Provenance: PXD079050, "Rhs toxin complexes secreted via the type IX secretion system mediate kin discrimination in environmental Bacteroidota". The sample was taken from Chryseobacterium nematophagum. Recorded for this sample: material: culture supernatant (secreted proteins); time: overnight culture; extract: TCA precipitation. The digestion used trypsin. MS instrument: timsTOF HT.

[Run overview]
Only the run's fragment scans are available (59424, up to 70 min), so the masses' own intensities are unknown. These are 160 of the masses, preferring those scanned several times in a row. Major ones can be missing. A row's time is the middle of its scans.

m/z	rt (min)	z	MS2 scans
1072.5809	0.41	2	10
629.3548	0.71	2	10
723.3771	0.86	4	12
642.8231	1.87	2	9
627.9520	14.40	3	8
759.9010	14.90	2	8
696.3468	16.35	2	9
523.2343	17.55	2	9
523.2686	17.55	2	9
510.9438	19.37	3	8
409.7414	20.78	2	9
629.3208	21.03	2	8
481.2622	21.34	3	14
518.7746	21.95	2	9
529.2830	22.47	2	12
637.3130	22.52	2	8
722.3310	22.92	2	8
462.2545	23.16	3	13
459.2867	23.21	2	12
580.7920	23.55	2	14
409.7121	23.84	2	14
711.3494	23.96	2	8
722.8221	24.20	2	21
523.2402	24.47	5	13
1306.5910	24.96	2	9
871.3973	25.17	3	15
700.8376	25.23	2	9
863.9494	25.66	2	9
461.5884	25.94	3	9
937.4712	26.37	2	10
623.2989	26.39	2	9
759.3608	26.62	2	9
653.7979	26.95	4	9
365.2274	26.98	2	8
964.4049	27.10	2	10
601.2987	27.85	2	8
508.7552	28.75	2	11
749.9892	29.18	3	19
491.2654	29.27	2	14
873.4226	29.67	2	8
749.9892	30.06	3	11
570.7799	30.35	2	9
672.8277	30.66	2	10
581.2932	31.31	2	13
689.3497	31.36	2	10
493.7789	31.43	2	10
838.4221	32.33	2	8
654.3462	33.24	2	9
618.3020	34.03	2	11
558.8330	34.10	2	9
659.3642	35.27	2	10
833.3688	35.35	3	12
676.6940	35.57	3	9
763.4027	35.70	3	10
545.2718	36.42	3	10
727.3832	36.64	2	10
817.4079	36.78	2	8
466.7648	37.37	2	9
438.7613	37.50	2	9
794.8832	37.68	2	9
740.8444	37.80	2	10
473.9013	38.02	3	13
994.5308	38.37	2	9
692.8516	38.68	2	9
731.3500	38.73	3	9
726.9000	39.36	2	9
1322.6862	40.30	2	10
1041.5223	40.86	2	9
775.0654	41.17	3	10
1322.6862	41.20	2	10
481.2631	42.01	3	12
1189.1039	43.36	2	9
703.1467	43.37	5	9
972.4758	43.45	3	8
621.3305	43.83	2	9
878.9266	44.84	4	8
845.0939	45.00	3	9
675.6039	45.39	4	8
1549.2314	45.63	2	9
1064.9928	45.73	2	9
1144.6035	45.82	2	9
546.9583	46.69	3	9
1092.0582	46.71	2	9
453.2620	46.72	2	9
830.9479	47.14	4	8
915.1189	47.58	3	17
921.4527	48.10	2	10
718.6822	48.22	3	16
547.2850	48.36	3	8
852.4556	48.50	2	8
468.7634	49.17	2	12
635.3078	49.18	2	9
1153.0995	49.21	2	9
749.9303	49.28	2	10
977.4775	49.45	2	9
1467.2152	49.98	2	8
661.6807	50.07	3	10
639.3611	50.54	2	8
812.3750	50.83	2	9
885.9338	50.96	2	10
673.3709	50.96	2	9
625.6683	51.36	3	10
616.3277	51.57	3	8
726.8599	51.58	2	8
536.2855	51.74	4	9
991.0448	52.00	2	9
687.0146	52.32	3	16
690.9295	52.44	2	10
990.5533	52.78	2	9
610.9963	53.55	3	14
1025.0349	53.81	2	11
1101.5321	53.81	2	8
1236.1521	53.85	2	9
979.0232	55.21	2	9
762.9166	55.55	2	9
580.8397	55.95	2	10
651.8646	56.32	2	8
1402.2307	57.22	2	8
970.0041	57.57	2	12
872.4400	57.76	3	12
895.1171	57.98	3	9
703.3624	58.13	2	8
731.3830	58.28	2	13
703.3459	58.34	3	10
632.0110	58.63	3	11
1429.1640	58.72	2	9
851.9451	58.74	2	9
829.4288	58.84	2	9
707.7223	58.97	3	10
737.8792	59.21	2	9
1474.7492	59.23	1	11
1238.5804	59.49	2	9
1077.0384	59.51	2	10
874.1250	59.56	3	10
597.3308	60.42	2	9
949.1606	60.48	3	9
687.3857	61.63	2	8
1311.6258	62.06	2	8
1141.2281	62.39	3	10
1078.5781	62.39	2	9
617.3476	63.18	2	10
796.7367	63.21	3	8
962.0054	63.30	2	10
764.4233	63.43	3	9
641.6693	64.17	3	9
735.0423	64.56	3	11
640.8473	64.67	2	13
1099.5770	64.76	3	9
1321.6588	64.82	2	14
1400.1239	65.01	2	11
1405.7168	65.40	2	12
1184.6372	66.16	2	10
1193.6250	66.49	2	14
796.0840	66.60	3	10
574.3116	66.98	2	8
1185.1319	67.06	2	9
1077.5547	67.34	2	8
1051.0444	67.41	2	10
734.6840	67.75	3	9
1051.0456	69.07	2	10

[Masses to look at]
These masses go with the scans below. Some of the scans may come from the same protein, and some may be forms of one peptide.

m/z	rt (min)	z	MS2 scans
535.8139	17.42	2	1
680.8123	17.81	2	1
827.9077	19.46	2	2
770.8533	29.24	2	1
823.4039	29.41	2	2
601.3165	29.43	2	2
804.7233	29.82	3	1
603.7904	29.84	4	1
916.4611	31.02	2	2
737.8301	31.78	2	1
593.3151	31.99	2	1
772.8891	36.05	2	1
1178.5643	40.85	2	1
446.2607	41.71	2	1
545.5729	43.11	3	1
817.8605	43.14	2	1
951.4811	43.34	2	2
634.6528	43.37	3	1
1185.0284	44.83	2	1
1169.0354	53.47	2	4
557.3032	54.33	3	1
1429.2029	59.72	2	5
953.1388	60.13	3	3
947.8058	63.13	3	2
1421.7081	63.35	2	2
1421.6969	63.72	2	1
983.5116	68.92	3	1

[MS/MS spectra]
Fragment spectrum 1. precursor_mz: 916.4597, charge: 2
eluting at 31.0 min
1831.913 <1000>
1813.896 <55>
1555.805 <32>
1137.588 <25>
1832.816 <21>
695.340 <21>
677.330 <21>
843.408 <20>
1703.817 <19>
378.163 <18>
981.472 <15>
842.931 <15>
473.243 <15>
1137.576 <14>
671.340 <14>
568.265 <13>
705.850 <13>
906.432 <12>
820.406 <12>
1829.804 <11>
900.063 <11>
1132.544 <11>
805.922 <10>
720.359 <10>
Peak assignments: 568.265 is y4, 1137.576 is y9, 671.340 is y11++ +GF, 1555.805 is y13 +TI, 842.931 is y14++ +E, 378.163 is b3 +FET, 695.340 is b6 +IGF, 843.408 is b14++, 473.243 is b4-H2O, 677.330 is b6-H2O, 1831.913 is precursor
Putative IDs:
* FETIGFPTKKDEEYK [90%]
Source protein: Fe-S cluster assembly protein SufD (sufD, A0A3M7LH30)

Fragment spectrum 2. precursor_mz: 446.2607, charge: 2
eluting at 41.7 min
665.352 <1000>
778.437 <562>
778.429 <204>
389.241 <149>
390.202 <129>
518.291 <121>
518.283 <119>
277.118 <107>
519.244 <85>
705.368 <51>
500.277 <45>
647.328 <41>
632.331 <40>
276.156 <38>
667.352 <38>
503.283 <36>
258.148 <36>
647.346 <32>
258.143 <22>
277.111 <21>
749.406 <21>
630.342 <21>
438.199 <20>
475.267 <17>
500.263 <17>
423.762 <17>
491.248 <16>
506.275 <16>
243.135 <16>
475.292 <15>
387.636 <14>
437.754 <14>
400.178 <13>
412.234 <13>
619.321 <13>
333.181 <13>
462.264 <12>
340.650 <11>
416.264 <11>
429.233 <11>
Peak assignments: 276.156 is y2 +EK, 389.241 is y3 +I, 518.283 is y4 +E, 665.352 is y5 +F, 333.181 is y5++, 778.437 is y6 +L, 503.283 is b4, 258.143 is y2-H2O, 500.277 is y4-H2O, 647.346 is y5-H2O, 475.292 is a4, 437.754 is precursor-NH3++, 243.135 is int. EI, 277.118 is int. FE, 390.202 is int. LFE, 519.244 is int. FEIE
Putative IDs:
* LLFEIEK [99%]
Source protein: Dihydroorotase (D1632_04450, A0A3M7LFV7)

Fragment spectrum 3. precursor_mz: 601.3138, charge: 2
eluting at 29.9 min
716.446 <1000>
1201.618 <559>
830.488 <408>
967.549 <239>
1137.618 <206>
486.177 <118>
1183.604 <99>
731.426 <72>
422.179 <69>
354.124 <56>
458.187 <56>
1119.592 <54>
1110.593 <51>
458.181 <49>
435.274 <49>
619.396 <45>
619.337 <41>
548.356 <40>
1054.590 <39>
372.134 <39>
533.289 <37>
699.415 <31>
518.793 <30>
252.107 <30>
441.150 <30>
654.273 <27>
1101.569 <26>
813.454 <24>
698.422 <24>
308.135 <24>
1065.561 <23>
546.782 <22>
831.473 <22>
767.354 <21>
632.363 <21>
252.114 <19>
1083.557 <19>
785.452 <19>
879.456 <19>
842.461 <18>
Peak assignments: 435.274 is y3 +LFR, 548.356 is y4 +I, 619.396 is y5 +A, 716.446 is y6 +P, 830.488 is y7 +N, 967.549 is y8 +H, 1054.590 is y9 +S, 372.134 is b3 +M[+15.9949]SH, 486.177 is b4 +N, 654.273 is b6 +PA, 767.354 is b7 +I, 699.415 is y6-NH3, 813.454 is y7-NH3, 518.793 is y9-H2O++, 308.135 is b3-CH4SO, 354.124 is b3-H2O, 422.179 is b4-CH4SO, 458.181 is a4, 1201.618 is precursor, 252.107 is int. HN
Putative IDs:
* M[+15.9949]SHNPAILFR [99%]
Source protein: Dihydroorotase (D1632_04450, A0A3M7LFV7)

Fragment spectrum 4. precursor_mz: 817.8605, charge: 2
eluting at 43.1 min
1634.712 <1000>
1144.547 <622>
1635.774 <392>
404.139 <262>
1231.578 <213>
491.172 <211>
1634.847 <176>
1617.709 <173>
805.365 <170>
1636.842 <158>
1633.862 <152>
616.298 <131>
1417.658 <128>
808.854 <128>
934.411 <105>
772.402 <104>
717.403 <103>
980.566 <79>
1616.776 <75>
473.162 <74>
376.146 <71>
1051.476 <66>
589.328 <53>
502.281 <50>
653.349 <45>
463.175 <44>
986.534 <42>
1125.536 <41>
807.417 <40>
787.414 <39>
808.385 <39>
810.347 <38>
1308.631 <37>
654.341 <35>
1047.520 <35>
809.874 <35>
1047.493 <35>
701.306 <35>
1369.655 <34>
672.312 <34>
Peak assignments: 502.281 is y4, 805.365 is y7 +GMD, 934.411 is y8 +E, 1047.493 is y9 +L, 1144.547 is y10 +P, 1231.578 is y11 +S, 616.298 is y11++, 1417.658 is y12 +W, 404.139 is b3 +C[+57.0215]GW, 491.172 is b4 +S, 701.306 is b6 +PL, 473.162 is b4-H2O, 376.146 is a3, 463.175 is a4, 808.854 is precursor-H2O++, 1634.712 is precursor
Putative IDs:
* C[+57.0215]GWSPLEGMDFHAK [99%]
Source protein: Dihydroorotase (D1632_04450, A0A3M7LFV7)

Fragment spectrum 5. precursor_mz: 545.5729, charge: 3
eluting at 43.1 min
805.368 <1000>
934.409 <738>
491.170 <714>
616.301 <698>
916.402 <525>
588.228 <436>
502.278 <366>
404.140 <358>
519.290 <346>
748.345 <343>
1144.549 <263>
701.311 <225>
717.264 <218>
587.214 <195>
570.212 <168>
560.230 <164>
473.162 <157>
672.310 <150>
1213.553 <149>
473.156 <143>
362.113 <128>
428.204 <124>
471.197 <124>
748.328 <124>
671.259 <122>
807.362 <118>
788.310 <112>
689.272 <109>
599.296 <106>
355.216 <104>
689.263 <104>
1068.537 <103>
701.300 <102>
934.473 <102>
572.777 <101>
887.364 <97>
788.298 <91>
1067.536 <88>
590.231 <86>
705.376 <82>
Same neutral mass as scan 4, in a different charge state and at about the same time. Recurring here: scan 4's b3, b4, b6, y4, y7, y8, y10 and y11++.
Peak assignments: 355.216 is y3 +HAK, 502.278 is y4 +F, 748.345 is y6 +MD, 805.368 is y7 +G, 934.409 is y8 +E, 1144.549 is y10 +PL, 572.777 is y10++, 616.301 is y11++ +S, 404.140 is b3 +C[+57.0215]GW, 491.170 is b4 +S, 588.228 is b5 +P, 701.311 is b6 +L, 887.364 is b8 +EG, 599.296 is y5-H2O, 916.402 is y8-H2O, 1213.553 is y11-H2O, 473.162 is b4-H2O, 570.212 is b5-H2O, 560.230 is a5, 471.197 is int. DFHA
Putative IDs:
* C[+57.0215]GWSPLEGMDFHAK [99%]
Source protein: Dihydroorotase (D1632_04450, A0A3M7LFV7)

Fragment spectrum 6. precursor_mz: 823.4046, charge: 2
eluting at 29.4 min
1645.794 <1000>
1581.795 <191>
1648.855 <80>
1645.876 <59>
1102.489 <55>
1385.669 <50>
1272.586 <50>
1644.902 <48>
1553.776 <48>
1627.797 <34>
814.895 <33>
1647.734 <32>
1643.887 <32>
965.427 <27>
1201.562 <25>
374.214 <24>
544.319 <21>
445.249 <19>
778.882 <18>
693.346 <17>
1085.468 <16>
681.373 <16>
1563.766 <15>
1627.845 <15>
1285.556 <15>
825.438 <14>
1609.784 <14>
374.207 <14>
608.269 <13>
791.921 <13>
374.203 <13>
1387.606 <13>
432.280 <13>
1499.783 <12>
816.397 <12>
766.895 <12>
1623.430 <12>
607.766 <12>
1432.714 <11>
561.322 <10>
Peak assignments: 432.280 is y4, 561.322 is y5 +E, 965.427 is y8 +C[+57.0215]ED, 1102.489 is y9 +H, 1201.562 is y10 +V, 1272.586 is y11 +A, 1385.669 is y12 +I, 693.346 is y12++, 374.214 is b3 +M[+15.9949]LI, 445.249 is b4 +A, 544.319 is b5 +V, 681.373 is b6 +H, 1085.468 is b9 +C[+57.0215]ED, 607.766 is b10++ +E, 1285.556 is b11 +A, 814.895 is precursor-NH3++, 1645.794 is precursor, 608.269 is b10++ 13C
Putative IDs:
* M[+15.9949]LIAVHC[+57.0215]EDEATIK [99%]
Source protein: Dihydroorotase (D1632_04450, A0A3M7LFV7)

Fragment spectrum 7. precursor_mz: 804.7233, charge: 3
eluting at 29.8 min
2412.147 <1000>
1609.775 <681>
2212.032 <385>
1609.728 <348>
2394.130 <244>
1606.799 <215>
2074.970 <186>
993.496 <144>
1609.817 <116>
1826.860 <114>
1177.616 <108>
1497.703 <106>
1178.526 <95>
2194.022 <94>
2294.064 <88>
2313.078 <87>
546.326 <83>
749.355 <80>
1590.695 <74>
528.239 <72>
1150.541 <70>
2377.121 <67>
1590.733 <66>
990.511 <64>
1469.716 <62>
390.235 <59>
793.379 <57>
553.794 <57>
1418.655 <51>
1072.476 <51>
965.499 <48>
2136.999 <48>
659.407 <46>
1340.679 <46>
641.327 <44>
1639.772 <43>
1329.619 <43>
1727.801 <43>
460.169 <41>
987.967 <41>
Peak assignments: 528.239 is y4, 641.327 is y5 +I, 1072.476 is y9, 1727.801 is y15, 1826.860 is y16 +V, 2074.970 is y18 +TF, 2212.032 is y19 +H, 2313.078 is y20 +T, 993.496 is b9, 553.794 is b10++ +L, 1177.616 is b11 +A, 1340.679 is b12 +Y, 1469.716 is b13 +E, 2136.999 is b19, 2194.022 is y19-H2O, 965.499 is a9, 2412.147 is precursor
Putative IDs:
* VTHTFVNGHLAYENGMIHDEK [99%]
Source protein: Dihydroorotase (D1632_04450, A0A3M7LFV7)

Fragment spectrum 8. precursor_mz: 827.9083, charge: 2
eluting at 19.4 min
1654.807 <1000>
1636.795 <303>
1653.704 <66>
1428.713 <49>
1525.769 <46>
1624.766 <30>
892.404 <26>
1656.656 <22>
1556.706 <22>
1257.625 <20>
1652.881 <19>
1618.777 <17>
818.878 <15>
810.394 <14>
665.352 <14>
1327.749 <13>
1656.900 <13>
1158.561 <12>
Peak assignments: 892.404 is y8, 1428.713 is y13, 1525.769 is y14 +P, 1654.807 is precursor
Putative IDs:
* EPGLTHKGDIESESR [60%]
* anything else [40%]
Source protein: Dihydroorotase (D1632_04450, A0A3M7LFV7), if the peptide is right

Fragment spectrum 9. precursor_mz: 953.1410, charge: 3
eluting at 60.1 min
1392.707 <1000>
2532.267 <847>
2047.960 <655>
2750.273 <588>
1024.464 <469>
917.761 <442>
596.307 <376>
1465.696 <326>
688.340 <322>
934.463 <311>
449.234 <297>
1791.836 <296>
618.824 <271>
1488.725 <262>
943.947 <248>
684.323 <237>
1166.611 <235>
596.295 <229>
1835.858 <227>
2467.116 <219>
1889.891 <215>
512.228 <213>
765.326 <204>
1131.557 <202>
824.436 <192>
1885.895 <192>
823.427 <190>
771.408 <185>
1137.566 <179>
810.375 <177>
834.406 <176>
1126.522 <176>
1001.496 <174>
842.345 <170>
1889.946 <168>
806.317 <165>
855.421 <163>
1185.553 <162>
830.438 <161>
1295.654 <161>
Peak assignments: 449.234 is y4, 596.307 is y5 +F, 823.427 is y7 +NI, 1166.611 is y10 +TLE, 1295.654 is y11 +E, 1392.707 is y12 +P, 1137.566 is b11, 1465.696 is b14 +VDN, 934.463 is y8-H2O, 688.340 is y12-NH3++, 684.323 is int. PETLEN, 824.436 is y7 13C
Putative IDs:
* LFLGSSTGNM[+15.9949]LVDNPETLENIFSNTK [90%]
Source protein: Dihydroorotase (D1632_04450, A0A3M7LFV7)

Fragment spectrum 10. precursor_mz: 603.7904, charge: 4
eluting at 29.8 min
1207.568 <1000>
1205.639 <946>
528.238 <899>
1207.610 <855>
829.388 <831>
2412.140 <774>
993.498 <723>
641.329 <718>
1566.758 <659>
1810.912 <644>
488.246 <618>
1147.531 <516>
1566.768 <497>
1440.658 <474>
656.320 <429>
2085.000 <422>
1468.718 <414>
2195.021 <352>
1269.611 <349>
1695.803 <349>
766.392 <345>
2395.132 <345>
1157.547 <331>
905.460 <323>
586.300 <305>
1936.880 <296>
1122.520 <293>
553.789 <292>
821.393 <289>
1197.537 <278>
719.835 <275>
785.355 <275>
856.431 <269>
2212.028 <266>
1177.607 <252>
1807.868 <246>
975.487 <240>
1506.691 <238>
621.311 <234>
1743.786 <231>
Same neutral mass as scan 7, in a different charge state and at about the same time. The peaks in common include that scan's b9, b10++, b11, y4, y5 and y19.
Peak assignments: 528.238 is y4, 641.329 is y5 +I, 829.388 is y7 +GM, 2212.028 is y19, 586.300 is b5, 856.431 is b8 +VNG, 993.498 is b9 +H, 553.789 is b10++ +L, 1177.607 is b11 +A, 2195.021 is y19-NH3, 975.487 is b9-H2O, 488.246 is b9-H2O++, 1566.758 is b14-NH3, 2412.140 is precursor
Putative IDs:
* VTHTFVNGHLAYENGMIHDEK [90%]
Source protein: Dihydroorotase (D1632_04450, A0A3M7LFV7)

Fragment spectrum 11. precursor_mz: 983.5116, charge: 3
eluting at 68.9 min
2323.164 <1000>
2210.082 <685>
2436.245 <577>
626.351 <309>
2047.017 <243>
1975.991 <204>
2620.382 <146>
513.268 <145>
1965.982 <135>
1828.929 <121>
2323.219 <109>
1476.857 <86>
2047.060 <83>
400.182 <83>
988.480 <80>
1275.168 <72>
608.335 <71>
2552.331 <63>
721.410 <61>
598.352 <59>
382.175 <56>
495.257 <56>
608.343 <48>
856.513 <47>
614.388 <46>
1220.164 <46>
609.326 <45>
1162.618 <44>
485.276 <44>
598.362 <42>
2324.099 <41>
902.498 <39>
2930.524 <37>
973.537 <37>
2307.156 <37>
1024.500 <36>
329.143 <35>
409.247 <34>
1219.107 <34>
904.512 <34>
Peak assignments: 614.388 is y5, 856.513 is y7 +IE, 1975.991 is y17, 2047.017 is y18 +A, 2210.082 is y19 +Y, 2323.164 is y20 +L, 2436.245 is y21 +L, 1275.168 is y22++ +L, 2620.382 is y23 +A, 329.143 is b3 +EAQ, 400.182 is b4 +A, 513.268 is b5 +L, 626.351 is b6 +L, 902.498 is b8 +LY, 973.537 is b9 +A, 382.175 is b4-H2O, 495.257 is b5-H2O, 608.343 is b6-H2O, 609.326 is b6-NH3, 598.352 is a6
Putative IDs:
* EAQALLLYAFANDAMQNIDIEPLKEK [90%]
Source protein: Fe-S cluster assembly protein SufD (sufD, A0A3M7LH30)

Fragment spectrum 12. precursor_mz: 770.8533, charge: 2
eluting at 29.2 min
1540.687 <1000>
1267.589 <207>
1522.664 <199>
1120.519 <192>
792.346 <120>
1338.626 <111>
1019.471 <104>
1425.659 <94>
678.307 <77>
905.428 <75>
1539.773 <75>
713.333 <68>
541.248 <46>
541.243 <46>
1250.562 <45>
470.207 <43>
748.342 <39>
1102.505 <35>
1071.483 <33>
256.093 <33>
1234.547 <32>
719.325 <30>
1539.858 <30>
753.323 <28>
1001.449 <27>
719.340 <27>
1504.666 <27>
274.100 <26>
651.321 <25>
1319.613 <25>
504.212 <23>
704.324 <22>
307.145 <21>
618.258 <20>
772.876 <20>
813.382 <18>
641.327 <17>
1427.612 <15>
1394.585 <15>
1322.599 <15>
Peak assignments: 307.145 is y2 +C[+57.0215]K, 470.207 is y3 +Y, 541.243 is y4 +A, 678.307 is y5 +H, 792.346 is y6 +N, 905.428 is y7 +L, 1019.471 is y8 +N, 1120.519 is y9 +T, 1267.589 is y10 +F, 1338.626 is y11 +A, 1425.659 is y12 +S, 713.333 is y12++, 274.100 is b3 +DSA, 1071.483 is b10, 1234.547 is b11 +Y, 1394.585 is b12 +C[+57.0215], 1102.505 is y9-H2O, 1250.562 is y10-NH3, 704.324 is y12-H2O++, 256.093 is b3-H2O, 504.212 is b5-H2O, 618.258 is b6-H2O, 1540.687 is precursor
Putative IDs:
* DSAFTNLNHAYC[+57.0215]K [99%]
Source protein: Fe-S cluster assembly protein SufD (sufD, A0A3M7LH30)

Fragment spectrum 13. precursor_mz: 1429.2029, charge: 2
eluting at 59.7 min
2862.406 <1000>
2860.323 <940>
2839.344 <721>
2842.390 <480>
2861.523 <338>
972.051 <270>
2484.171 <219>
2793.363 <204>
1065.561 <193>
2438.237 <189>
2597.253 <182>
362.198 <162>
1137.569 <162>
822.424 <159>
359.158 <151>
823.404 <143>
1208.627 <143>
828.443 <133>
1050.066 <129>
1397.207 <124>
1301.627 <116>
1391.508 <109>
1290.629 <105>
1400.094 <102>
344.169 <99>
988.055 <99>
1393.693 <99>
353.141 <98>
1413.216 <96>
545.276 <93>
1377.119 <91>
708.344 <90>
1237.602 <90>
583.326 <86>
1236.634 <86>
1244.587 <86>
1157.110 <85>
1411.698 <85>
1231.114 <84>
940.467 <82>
Peak assignments: 1065.561 is y9, 2484.171 is y23, 2597.253 is y24 +L, 1137.569 is b11, 1236.634 is b12 +V, 1397.207 is precursor-CH4SO++
Putative IDs:
* LFLGSSTGNM[+15.9949]LVDNPETLENIFSNTK [60%]
* anything else [40%]
Source protein: Dihydroorotase (D1632_04450, A0A3M7LFV7), if the peptide is right

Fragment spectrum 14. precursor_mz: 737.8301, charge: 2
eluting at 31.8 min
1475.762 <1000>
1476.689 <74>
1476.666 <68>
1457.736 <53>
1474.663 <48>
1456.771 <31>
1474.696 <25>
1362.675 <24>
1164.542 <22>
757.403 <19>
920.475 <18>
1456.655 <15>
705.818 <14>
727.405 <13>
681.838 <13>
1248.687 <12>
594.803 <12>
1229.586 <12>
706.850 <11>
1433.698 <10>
Peak assignments: 757.403 is y7, 920.475 is y8 +Y, 1164.542 is y10 +DE
Putative IDs:
* YM[+15.9949]DEYGEDIPVK [90%]
Source protein: Dihydroorotase (D1632_04450, A0A3M7LFV7)

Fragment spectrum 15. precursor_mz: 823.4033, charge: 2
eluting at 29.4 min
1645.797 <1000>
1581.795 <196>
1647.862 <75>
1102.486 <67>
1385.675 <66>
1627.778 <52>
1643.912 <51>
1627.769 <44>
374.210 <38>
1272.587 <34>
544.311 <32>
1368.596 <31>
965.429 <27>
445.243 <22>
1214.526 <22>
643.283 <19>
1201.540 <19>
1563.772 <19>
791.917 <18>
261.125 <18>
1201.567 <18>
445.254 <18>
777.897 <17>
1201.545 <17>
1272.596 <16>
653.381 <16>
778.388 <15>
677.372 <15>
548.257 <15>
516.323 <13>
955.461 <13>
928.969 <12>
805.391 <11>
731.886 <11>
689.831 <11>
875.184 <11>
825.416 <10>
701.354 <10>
Same precursor as scan 6 and at about the same time. The peaks in common include that scan's b3, b4, b5, y8, y9, y10, y11 and y12.
Peak assignments: 805.391 is y7, 965.429 is y8 +C[+57.0215], 1102.486 is y9 +H, 1201.545 is y10 +V, 1272.587 is y11 +A, 1385.675 is y12 +I, 261.125 is b2 +M[+15.9949]L, 374.210 is b3 +I, 445.243 is b4 +A, 544.311 is b5 +V, 1214.526 is b10, 643.283 is b11++ +A, 1368.596 is b12-H2O, 516.323 is a5, 1645.797 is precursor
Putative IDs:
* M[+15.9949]LIAVHC[+57.0215]EDEATIK [99%]
Source protein: Dihydroorotase (D1632_04450, A0A3M7LFV7)

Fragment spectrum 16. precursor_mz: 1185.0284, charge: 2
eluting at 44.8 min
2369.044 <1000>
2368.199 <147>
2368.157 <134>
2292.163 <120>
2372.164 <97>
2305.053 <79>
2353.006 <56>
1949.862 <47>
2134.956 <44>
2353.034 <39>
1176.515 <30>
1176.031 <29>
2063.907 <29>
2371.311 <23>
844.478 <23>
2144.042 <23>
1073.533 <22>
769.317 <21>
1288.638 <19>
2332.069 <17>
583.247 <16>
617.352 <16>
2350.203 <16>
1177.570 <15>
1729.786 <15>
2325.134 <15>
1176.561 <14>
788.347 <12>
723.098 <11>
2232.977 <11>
Peak assignments: 617.352 is y5, 844.478 is y7 +NL, 1288.638 is y12, 1729.786 is y15 +FM[+15.9949]M[+15.9949], 1949.862 is y17 +YG, 2063.907 is y18 +N, 2134.956 is y19 +A, 583.247 is b5, 1176.031 is precursor-H2O++, 1176.515 is precursor-NH3++, 2369.044 is precursor
Putative IDs:
* AYANYGFM[+15.9949]M[+15.9949]GGTNDNLEEVLK [90%]
Source protein: Dihydroorotase (D1632_04450, A0A3M7LFV7)

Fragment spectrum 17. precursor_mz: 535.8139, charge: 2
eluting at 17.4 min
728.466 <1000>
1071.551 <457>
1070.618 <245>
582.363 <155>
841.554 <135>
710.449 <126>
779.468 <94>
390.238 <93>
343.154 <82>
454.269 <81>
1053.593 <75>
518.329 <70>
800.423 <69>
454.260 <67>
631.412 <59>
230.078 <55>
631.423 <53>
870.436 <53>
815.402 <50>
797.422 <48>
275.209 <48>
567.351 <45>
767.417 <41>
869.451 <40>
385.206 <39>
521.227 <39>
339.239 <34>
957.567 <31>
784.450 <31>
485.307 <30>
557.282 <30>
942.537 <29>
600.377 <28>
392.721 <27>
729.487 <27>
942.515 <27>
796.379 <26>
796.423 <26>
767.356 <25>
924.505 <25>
Peak assignments: 275.209 is y2 +KK, 390.238 is y3 +D, 518.329 is y4 +K, 631.412 is y5 +L, 728.466 is y6 +P, 841.554 is y7 +I, 230.078 is b2 +ND, 796.423 is b7, 924.505 is b8 +K, 710.449 is y6-H2O, 1070.618 is precursor, 339.239 is int. PLK, 454.269 is int. PLKD, 485.307 is int. LKDK, 582.363 is int. PLKDK
Putative IDs:
* NDIPLKDKK [99%]
Source protein: Dihydroorotase (D1632_04450, A0A3M7LFV7)

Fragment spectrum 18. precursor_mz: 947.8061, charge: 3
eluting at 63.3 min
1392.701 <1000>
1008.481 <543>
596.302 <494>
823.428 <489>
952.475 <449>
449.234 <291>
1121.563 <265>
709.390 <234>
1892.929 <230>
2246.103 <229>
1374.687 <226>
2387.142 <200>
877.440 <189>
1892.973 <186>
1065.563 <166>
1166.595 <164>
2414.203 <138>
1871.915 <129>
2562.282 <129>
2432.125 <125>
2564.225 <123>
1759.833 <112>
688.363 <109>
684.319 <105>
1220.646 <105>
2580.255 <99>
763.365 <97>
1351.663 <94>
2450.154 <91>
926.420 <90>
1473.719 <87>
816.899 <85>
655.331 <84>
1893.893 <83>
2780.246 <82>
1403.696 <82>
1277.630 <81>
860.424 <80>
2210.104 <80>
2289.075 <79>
Compared with scan 9, the neutral mass is about 16.00 Da lighter. The peaks in common include scan 9's y4, y5, y7, y10 and y12. Shifted by that mass: scan 9's b11 to 1121.563.
Peak assignments: 449.234 is y4, 596.302 is y5 +F, 709.390 is y6 +I, 823.428 is y7 +N, 952.475 is y8 +E, 1065.563 is y9 +L, 1166.595 is y10 +T, 1392.701 is y12 +PE, 877.440 is b9, 1008.481 is b10 +M, 1121.563 is b11 +L, 1220.646 is b12 +V, 2246.103 is b21, 1277.630 is y11-H2O, 1374.687 is y12-H2O, 2450.154 is y23-H2O, 2564.225 is y24-NH3, 688.363 is b7-H2O, 860.424 is b9-NH3, 1759.833 is b17-NH3, 1871.915 is b18-H2O, 684.319 is int. PETLEN
Putative IDs:
* LFLGSSTGNMLVDNPETLENIFSNTK [90%]
Source protein: Dihydroorotase (D1632_04450, A0A3M7LFV7)

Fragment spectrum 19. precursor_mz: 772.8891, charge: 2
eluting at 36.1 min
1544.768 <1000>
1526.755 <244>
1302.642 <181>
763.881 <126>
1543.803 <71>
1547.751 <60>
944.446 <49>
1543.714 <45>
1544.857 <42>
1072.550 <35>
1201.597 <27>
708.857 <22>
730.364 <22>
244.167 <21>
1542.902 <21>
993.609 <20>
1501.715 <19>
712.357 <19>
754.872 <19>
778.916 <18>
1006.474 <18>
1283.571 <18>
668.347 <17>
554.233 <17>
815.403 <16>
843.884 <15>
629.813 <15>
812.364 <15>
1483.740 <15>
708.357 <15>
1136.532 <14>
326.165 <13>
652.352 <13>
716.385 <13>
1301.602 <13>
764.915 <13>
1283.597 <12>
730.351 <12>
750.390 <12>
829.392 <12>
Peak assignments: 244.167 is y2 +PK, 652.352 is y5 +NFF, 815.403 is y6 +Y, 944.446 is y7 +E, 1072.550 is y8 +K, 1201.597 is y9 +E, 1302.642 is y10 +T, 708.357 is y11++ +I, 730.364 is b6, 1301.602 is b10, 326.165 is b3-H2O, 712.357 is b6-H2O, 1136.532 is b9-H2O, 1283.597 is b10-H2O, 763.881 is precursor-H2O++, 1544.768 is precursor, 708.857 is y11++ 13C
Putative IDs:
* EITEKEYNFFPK [99%]
Source protein: Fe-S cluster assembly protein SufD (sufD, A0A3M7LH30)

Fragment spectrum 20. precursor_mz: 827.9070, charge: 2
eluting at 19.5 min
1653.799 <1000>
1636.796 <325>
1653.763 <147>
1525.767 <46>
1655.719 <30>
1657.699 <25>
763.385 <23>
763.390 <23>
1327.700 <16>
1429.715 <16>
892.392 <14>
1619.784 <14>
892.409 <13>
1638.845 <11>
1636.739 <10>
Peak assignments: 892.392 is y8, 1525.767 is y14, 763.385 is y14++
Putative IDs:
* EPGLTHKGDIESESR [60%]
* anything else [40%]
Source protein: Dihydroorotase (D1632_04450, A0A3M7LFV7), if the peptide is right

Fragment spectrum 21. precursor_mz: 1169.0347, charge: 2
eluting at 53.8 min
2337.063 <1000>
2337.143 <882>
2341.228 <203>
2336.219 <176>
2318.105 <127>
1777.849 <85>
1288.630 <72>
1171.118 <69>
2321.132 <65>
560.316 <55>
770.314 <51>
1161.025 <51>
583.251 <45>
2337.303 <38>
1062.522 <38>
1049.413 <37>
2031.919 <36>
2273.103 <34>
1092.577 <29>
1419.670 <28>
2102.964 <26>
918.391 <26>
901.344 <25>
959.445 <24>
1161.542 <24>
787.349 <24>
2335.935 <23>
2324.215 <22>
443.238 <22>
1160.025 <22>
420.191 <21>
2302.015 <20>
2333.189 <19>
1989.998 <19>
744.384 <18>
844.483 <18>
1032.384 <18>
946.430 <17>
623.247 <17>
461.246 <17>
Compared with scan 16, the neutral mass is about 31.99 Da lighter. Shared peaks include that scan's b5, y7 and y12. Shifted by that mass: that scan's y18 to 2031.919, y19 to 2102.964.
Peak assignments: 844.483 is y7, 1288.630 is y12, 1419.670 is y13 +M, 959.445 is y17++, 2031.919 is y18 +N, 2102.964 is y19 +A, 420.191 is b4, 583.251 is b5 +Y, 787.349 is b7 +GF, 918.391 is b8 +M, 1049.413 is b9 +M, 623.247 is b6-NH3, 770.314 is b7-NH3, 901.344 is b8-NH3, 1032.384 is b9-NH3, 1160.025 is precursor-H2O++, 2337.063 is precursor
Putative IDs:
* AYANYGFMMGGTNDNLEEVLK [90%]
Source protein: Dihydroorotase (D1632_04450, A0A3M7LFV7)

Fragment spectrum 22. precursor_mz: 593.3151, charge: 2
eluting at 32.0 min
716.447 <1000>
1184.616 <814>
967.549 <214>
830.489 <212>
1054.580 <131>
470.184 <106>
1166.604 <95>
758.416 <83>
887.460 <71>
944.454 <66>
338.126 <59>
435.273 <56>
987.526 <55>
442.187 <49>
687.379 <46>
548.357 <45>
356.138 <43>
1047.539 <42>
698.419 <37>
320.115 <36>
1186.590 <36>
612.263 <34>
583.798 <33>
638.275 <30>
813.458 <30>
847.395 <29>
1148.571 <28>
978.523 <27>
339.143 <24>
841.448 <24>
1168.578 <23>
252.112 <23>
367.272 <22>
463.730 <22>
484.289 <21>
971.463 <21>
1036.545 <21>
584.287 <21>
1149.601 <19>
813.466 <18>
Compared with scan 3, this peptide measures about 16.00 Da lighter. The peaks in common include that scan's y3, y4, y6, y7, y8 and y9. Shifted by that mass: scan 3's b3 to 356.138, b4 to 470.184, b6 to 638.275.
Peak assignments: 435.273 is y3 +LFR, 548.357 is y4 +I, 716.447 is y6 +PA, 830.489 is y7 +N, 967.549 is y8 +H, 1054.580 is y9 +S, 356.138 is b3 +MSH, 470.184 is b4 +N, 638.275 is b6 +PA, 813.458 is y7-NH3, 338.126 is b3-H2O, 442.187 is a4, 339.143 is int. SHN
Putative IDs:
* MSHNPAILFR [95%]
Source protein: Dihydroorotase (D1632_04450, A0A3M7LFV7)

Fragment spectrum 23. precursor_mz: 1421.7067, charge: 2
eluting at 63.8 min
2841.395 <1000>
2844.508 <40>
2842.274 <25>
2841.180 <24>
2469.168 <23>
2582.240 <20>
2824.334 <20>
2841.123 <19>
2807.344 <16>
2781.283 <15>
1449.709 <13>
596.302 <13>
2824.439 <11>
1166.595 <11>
Peak assignments: 596.302 is y5, 1166.595 is y10, 1449.709 is b14, 2841.395 is precursor
Putative IDs:
* LFLGSSTGNMLVDNPETLENIFSNTK as its M+1 isotope [30%]
* LFLGSSTGNMLVDNPETLEN[+0.9840]IFSNTK [10%]
* LFLGSSTGN[+0.9840]MLVDNPETLENIFSNTK [5%]
* anything else [55%]
Source protein: Dihydroorotase (D1632_04450, A0A3M7LFV7), if the peptide is right

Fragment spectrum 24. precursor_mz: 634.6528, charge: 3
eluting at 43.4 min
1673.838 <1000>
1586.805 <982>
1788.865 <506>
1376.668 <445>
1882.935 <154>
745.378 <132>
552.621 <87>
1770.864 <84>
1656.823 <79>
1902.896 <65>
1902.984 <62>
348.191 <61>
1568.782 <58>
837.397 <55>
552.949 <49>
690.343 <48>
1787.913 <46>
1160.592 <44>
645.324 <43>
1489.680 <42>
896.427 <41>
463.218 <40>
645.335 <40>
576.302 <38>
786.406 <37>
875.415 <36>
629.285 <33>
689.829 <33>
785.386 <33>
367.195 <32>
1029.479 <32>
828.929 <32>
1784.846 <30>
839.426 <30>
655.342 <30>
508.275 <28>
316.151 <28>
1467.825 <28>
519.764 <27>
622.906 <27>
Peak assignments: 348.191 is y4, 463.218 is y5 +D, 576.302 is y6 +I, 1160.592 is y11, 645.324 is y12++ +E, 1376.668 is y13 +S, 745.378 is y14++ +I, 1586.805 is y15 +P, 1673.838 is y16 +S, 1788.865 is y17 +D, 316.151 is b3 +IDS, 1568.782 is y15-H2O, 785.386 is y15-NH3++, 1656.823 is y16-NH3, 1770.864 is y17-H2O, 508.275 is b5-H2O
Putative IDs:
* IDSPISEEADRIIDGSGK [99%]
Source protein: Dihydroorotase (D1632_04450, A0A3M7LFV7)

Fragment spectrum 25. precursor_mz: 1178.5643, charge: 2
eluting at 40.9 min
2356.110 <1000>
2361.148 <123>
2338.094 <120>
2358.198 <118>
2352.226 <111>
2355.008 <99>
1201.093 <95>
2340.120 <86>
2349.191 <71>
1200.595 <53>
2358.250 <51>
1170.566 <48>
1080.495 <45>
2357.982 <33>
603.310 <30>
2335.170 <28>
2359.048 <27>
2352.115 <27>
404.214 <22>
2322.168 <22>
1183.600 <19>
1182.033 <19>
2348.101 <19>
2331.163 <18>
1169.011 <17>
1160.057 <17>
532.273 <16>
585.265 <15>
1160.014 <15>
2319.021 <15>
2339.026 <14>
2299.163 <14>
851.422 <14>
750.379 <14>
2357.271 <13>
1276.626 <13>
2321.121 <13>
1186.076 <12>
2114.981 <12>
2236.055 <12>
Peak assignments: 404.214 is y3 +QEK, 532.273 is y4 +Q, 603.310 is y5 +A, 750.379 is y6 +F, 851.422 is y7 +T, 1080.495 is y9 +DN, 2114.981 is y18, 585.265 is b5, 1276.626 is b11, 2356.110 is precursor
Putative IDs:
* LQNDNNTSYLIDNTFAQQEK [90%]
Source protein: Fe-S cluster assembly protein SufD (sufD, A0A3M7LH30)

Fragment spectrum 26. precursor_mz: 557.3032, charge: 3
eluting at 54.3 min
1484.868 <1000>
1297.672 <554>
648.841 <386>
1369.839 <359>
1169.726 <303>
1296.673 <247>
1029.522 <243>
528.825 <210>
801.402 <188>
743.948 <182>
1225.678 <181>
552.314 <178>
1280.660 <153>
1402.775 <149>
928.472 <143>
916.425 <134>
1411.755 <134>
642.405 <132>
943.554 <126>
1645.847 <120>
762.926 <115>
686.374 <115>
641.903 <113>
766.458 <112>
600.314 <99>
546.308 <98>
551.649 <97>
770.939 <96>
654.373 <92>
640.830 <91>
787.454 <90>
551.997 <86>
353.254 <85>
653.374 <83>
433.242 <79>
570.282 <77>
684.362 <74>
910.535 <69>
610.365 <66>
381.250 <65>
Peak assignments: 686.374 is y5, 801.402 is y6 +D, 916.425 is y7 +D, 1029.522 is y8 +I, 600.314 is y10++ +GI, 1296.673 is y11 +P, 648.841 is y11++, 381.250 is int. LLPG
Putative IDs:
* FLLPGIIDDQVHFR [90%]
Source protein: Dihydroorotase (D1632_04450, A0A3M7LFV7)

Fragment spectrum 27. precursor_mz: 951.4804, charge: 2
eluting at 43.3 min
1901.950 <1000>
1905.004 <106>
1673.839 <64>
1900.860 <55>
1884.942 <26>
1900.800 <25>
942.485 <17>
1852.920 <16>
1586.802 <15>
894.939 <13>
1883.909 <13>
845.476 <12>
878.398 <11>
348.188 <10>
Same neutral mass as scan 24, at another charge and at about the same time. Recurring here: that scan's y4, y15 and y16.
Peak assignments: 348.188 is y4, 845.476 is y8, 1586.802 is y15, 1673.839 is y16 +S, 894.939 is y17++ +D, 942.485 is precursor-H2O++, 1901.950 is precursor
Putative IDs:
* IDSPISEEADRIIDGSGK [90%]
Source protein: Dihydroorotase (D1632_04450, A0A3M7LFV7)

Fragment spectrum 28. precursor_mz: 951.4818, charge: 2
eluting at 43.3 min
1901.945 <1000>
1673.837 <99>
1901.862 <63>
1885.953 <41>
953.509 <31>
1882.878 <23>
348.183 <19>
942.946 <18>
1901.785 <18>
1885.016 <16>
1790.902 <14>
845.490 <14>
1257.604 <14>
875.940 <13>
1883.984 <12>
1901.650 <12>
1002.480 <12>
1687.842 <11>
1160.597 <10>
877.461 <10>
Same precursor as scan 27 and at about the same time. Shared peaks include scan 27's y4, y8 and y16.
Peak assignments: 348.183 is y4, 845.490 is y8, 1160.597 is y11 +EAD, 1673.837 is y16, 942.946 is precursor-NH3++, 1901.945 is precursor
Putative IDs:
* IDSPISEEADRIIDGSGK [60%]
* anything else [40%]
Source protein: Dihydroorotase (D1632_04450, A0A3M7LFV7), if the peptide is right

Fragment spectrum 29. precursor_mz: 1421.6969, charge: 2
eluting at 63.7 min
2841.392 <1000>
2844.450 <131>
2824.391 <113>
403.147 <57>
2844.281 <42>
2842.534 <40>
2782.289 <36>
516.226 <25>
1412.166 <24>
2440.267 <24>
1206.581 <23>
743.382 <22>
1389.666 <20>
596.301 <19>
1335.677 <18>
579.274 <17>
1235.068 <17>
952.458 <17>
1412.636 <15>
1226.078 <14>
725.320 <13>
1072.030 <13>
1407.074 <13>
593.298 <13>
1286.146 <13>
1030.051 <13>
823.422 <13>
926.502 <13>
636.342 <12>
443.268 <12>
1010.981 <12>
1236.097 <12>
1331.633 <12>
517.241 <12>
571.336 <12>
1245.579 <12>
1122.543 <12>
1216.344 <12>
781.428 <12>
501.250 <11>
Relative to scan 18, the neutral mass is about 0.98 Da heavier. The peaks in common include that scan's y5, y7 and y8. Shifted by that mass: scan 18's b11 to 1122.543.
Peak assignments: 596.301 is y5, 823.422 is y7 +NI, 952.458 is y8 +E, 1235.068 is y23++, 1122.543 is b11, 579.274 is y5-NH3, 1226.078 is y23-H2O++
Putative IDs:
* LFLGSSTGN[+0.9840]MLVDNPETLENIFSNTK [50%]
* anything else [50%]
Source protein: Dihydroorotase (D1632_04450, A0A3M7LFV7), if the peptide is right

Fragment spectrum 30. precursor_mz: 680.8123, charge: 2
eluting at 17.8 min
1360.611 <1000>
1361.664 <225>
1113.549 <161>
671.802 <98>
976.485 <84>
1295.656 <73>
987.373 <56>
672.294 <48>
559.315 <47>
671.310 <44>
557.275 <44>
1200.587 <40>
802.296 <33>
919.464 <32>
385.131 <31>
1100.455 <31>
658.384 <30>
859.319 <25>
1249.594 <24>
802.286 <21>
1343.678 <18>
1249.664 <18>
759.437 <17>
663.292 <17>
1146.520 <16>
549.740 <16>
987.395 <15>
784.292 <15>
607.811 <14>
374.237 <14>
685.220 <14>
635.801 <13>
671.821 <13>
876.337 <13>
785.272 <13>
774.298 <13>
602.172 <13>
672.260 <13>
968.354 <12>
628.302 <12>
Peak assignments: 374.237 is y3 +LNK, 559.315 is y5 +GQ, 658.384 is y6 +V, 759.437 is y7 +T, 919.464 is y8 +C[+57.0215], 976.485 is y9 +G, 1113.549 is y10 +H, 557.275 is y10++, 1200.587 is y11 +S, 385.131 is b3 +C[+57.0215]SH, 602.172 is b5 +GC[+57.0215], 802.296 is b7 +TV, 859.319 is b8 +G, 987.373 is b9 +Q, 1100.455 is b10 +L, 685.220 is b6-H2O, 784.292 is b7-H2O, 774.298 is a7, 671.802 is precursor-H2O++, 672.294 is precursor-NH3++, 1360.611 is precursor
Putative IDs:
* C[+57.0215]SHGC[+57.0215]TVGQLNK [99%]
Source protein: Fe-S cluster assembly protein SufD (sufD, A0A3M7LH30)

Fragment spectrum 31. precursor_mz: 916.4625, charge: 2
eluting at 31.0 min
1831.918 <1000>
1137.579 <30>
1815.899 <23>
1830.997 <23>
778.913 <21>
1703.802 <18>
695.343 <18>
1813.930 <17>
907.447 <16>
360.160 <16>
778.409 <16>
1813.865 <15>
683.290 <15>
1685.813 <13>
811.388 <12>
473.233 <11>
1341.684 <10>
Peak assignments: 683.290 is y5, 811.388 is y6 +K, 1137.579 is y9 +PTK, 1341.684 is y11 +GF, 778.409 is y13++ +TI, 695.343 is b6, 1685.813 is b14, 360.160 is b3-H2O, 907.447 is precursor-H2O++, 1831.918 is precursor, 778.913 is y13++ 13C
Putative IDs:
* FETIGFPTKKDEEYK [90%]
Source protein: Fe-S cluster assembly protein SufD (sufD, A0A3M7LH30)

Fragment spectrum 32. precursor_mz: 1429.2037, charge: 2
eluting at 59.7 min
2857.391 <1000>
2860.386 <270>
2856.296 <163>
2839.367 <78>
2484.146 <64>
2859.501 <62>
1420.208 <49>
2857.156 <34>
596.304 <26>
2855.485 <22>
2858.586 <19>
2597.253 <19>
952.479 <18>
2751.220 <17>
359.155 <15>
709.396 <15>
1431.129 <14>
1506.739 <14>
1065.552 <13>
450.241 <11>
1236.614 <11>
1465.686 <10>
Relative to scan 18, the neutral mass is about 16.00 Da heavier. Recurring here: scan 18's y5, y6, y8 and y9.
Peak assignments: 596.304 is y5, 709.396 is y6 +I, 952.479 is y8 +EN, 1065.552 is y9 +L, 1506.739 is y13, 2484.146 is y23, 2597.253 is y24 +L, 1236.614 is b12, 1465.686 is b14 +DN, 1420.208 is precursor-H2O++, 2857.391 is precursor
Putative IDs:
* LFLGSSTGNM[+15.9949]LVDNPETLENIFSNTK [90%]
Source protein: Dihydroorotase (D1632_04450, A0A3M7LFV7)

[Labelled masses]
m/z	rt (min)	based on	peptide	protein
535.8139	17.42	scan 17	NDIPLKDKK	Dihydroorotase (A0A3M7LFV7)
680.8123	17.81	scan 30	C[+57.0215]SHGC[+57.0215]TVGQLNK	sufD
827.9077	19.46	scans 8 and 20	EPGLTHKGDIESESR (uncertain)	Dihydroorotase (A0A3M7LFV7), if the peptide is right
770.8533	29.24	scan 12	DSAFTNLNHAYC[+57.0215]K	sufD
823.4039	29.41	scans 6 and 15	M[+15.9949]LIAVHC[+57.0215]EDEATIK	Dihydroorotase (A0A3M7LFV7)
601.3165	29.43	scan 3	M[+15.9949]SHNPAILFR	Dihydroorotase (A0A3M7LFV7)
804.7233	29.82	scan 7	VTHTFVNGHLAYENGMIHDEK	Dihydroorotase (A0A3M7LFV7)
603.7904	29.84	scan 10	VTHTFVNGHLAYENGMIHDEK	Dihydroorotase (A0A3M7LFV7)
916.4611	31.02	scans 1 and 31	FETIGFPTKKDEEYK	sufD
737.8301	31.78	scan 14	YM[+15.9949]DEYGEDIPVK	Dihydroorotase (A0A3M7LFV7)
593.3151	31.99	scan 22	MSHNPAILFR	Dihydroorotase (A0A3M7LFV7)
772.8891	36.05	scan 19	EITEKEYNFFPK	sufD
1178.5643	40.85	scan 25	LQNDNNTSYLIDNTFAQQEK	sufD
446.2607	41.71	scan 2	LLFEIEK	Dihydroorotase (A0A3M7LFV7)
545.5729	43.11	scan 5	C[+57.0215]GWSPLEGMDFHAK	Dihydroorotase (A0A3M7LFV7)
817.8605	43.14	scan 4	C[+57.0215]GWSPLEGMDFHAK	Dihydroorotase (A0A3M7LFV7)
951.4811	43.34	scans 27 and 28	IDSPISEEADRIIDGSGK	Dihydroorotase (A0A3M7LFV7)
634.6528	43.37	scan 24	IDSPISEEADRIIDGSGK	Dihydroorotase (A0A3M7LFV7)
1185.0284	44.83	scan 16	AYANYGFM[+15.9949]M[+15.9949]GGTNDNLEEVLK	Dihydroorotase (A0A3M7LFV7)
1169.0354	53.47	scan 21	AYANYGFMMGGTNDNLEEVLK	Dihydroorotase (A0A3M7LFV7)
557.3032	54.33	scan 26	FLLPGIIDDQVHFR	Dihydroorotase (A0A3M7LFV7)
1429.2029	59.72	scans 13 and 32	LFLGSSTGNM[+15.9949]LVDNPETLENIFSNTK	Dihydroorotase (A0A3M7LFV7)
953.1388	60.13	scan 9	LFLGSSTGNM[+15.9949]LVDNPETLENIFSNTK	Dihydroorotase (A0A3M7LFV7)
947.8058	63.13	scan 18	LFLGSSTGNMLVDNPETLENIFSNTK	Dihydroorotase (A0A3M7LFV7)
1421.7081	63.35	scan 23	LFLGSSTGNMLVDNPETLENIFSNTK as its M+1 isotope (only a guess)	Dihydroorotase (A0A3M7LFV7), if the peptide is right
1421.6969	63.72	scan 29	LFLGSSTGN[+0.9840]MLVDNPETLENIFSNTK (uncertain)	Dihydroorotase (A0A3M7LFV7), if the peptide is right
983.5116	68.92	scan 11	EAQALLLYAFANDAMQNIDIEPLKEK	sufD

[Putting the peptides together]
- Scans 1, 11, 12, 19, 25, 30 and 31: 6 peptides of Fe-S cluster assembly protein SufD (sufD, A0A3M7LH30). These scans cover residues 20-34, 40-51, 122-134, 215-234, 355-366 and 381-406 of its 421 residues.
- Scans 2, 3, 4, 5, 6, 7, 9, 10, 14, 15, 16, 17, 18, 21, 22, 24, 26, 27 and 32: 11 peptides of Dihydroorotase (D1632_04450, A0A3M7LFV7). These scans cover residues 31-62, 114-134, 145-184, 190-201, 246-254, 356-365, 400-434 and 439-445 of its 445 residues. Scans 8, 13, 20, 23, 28 and 29 may belong here too.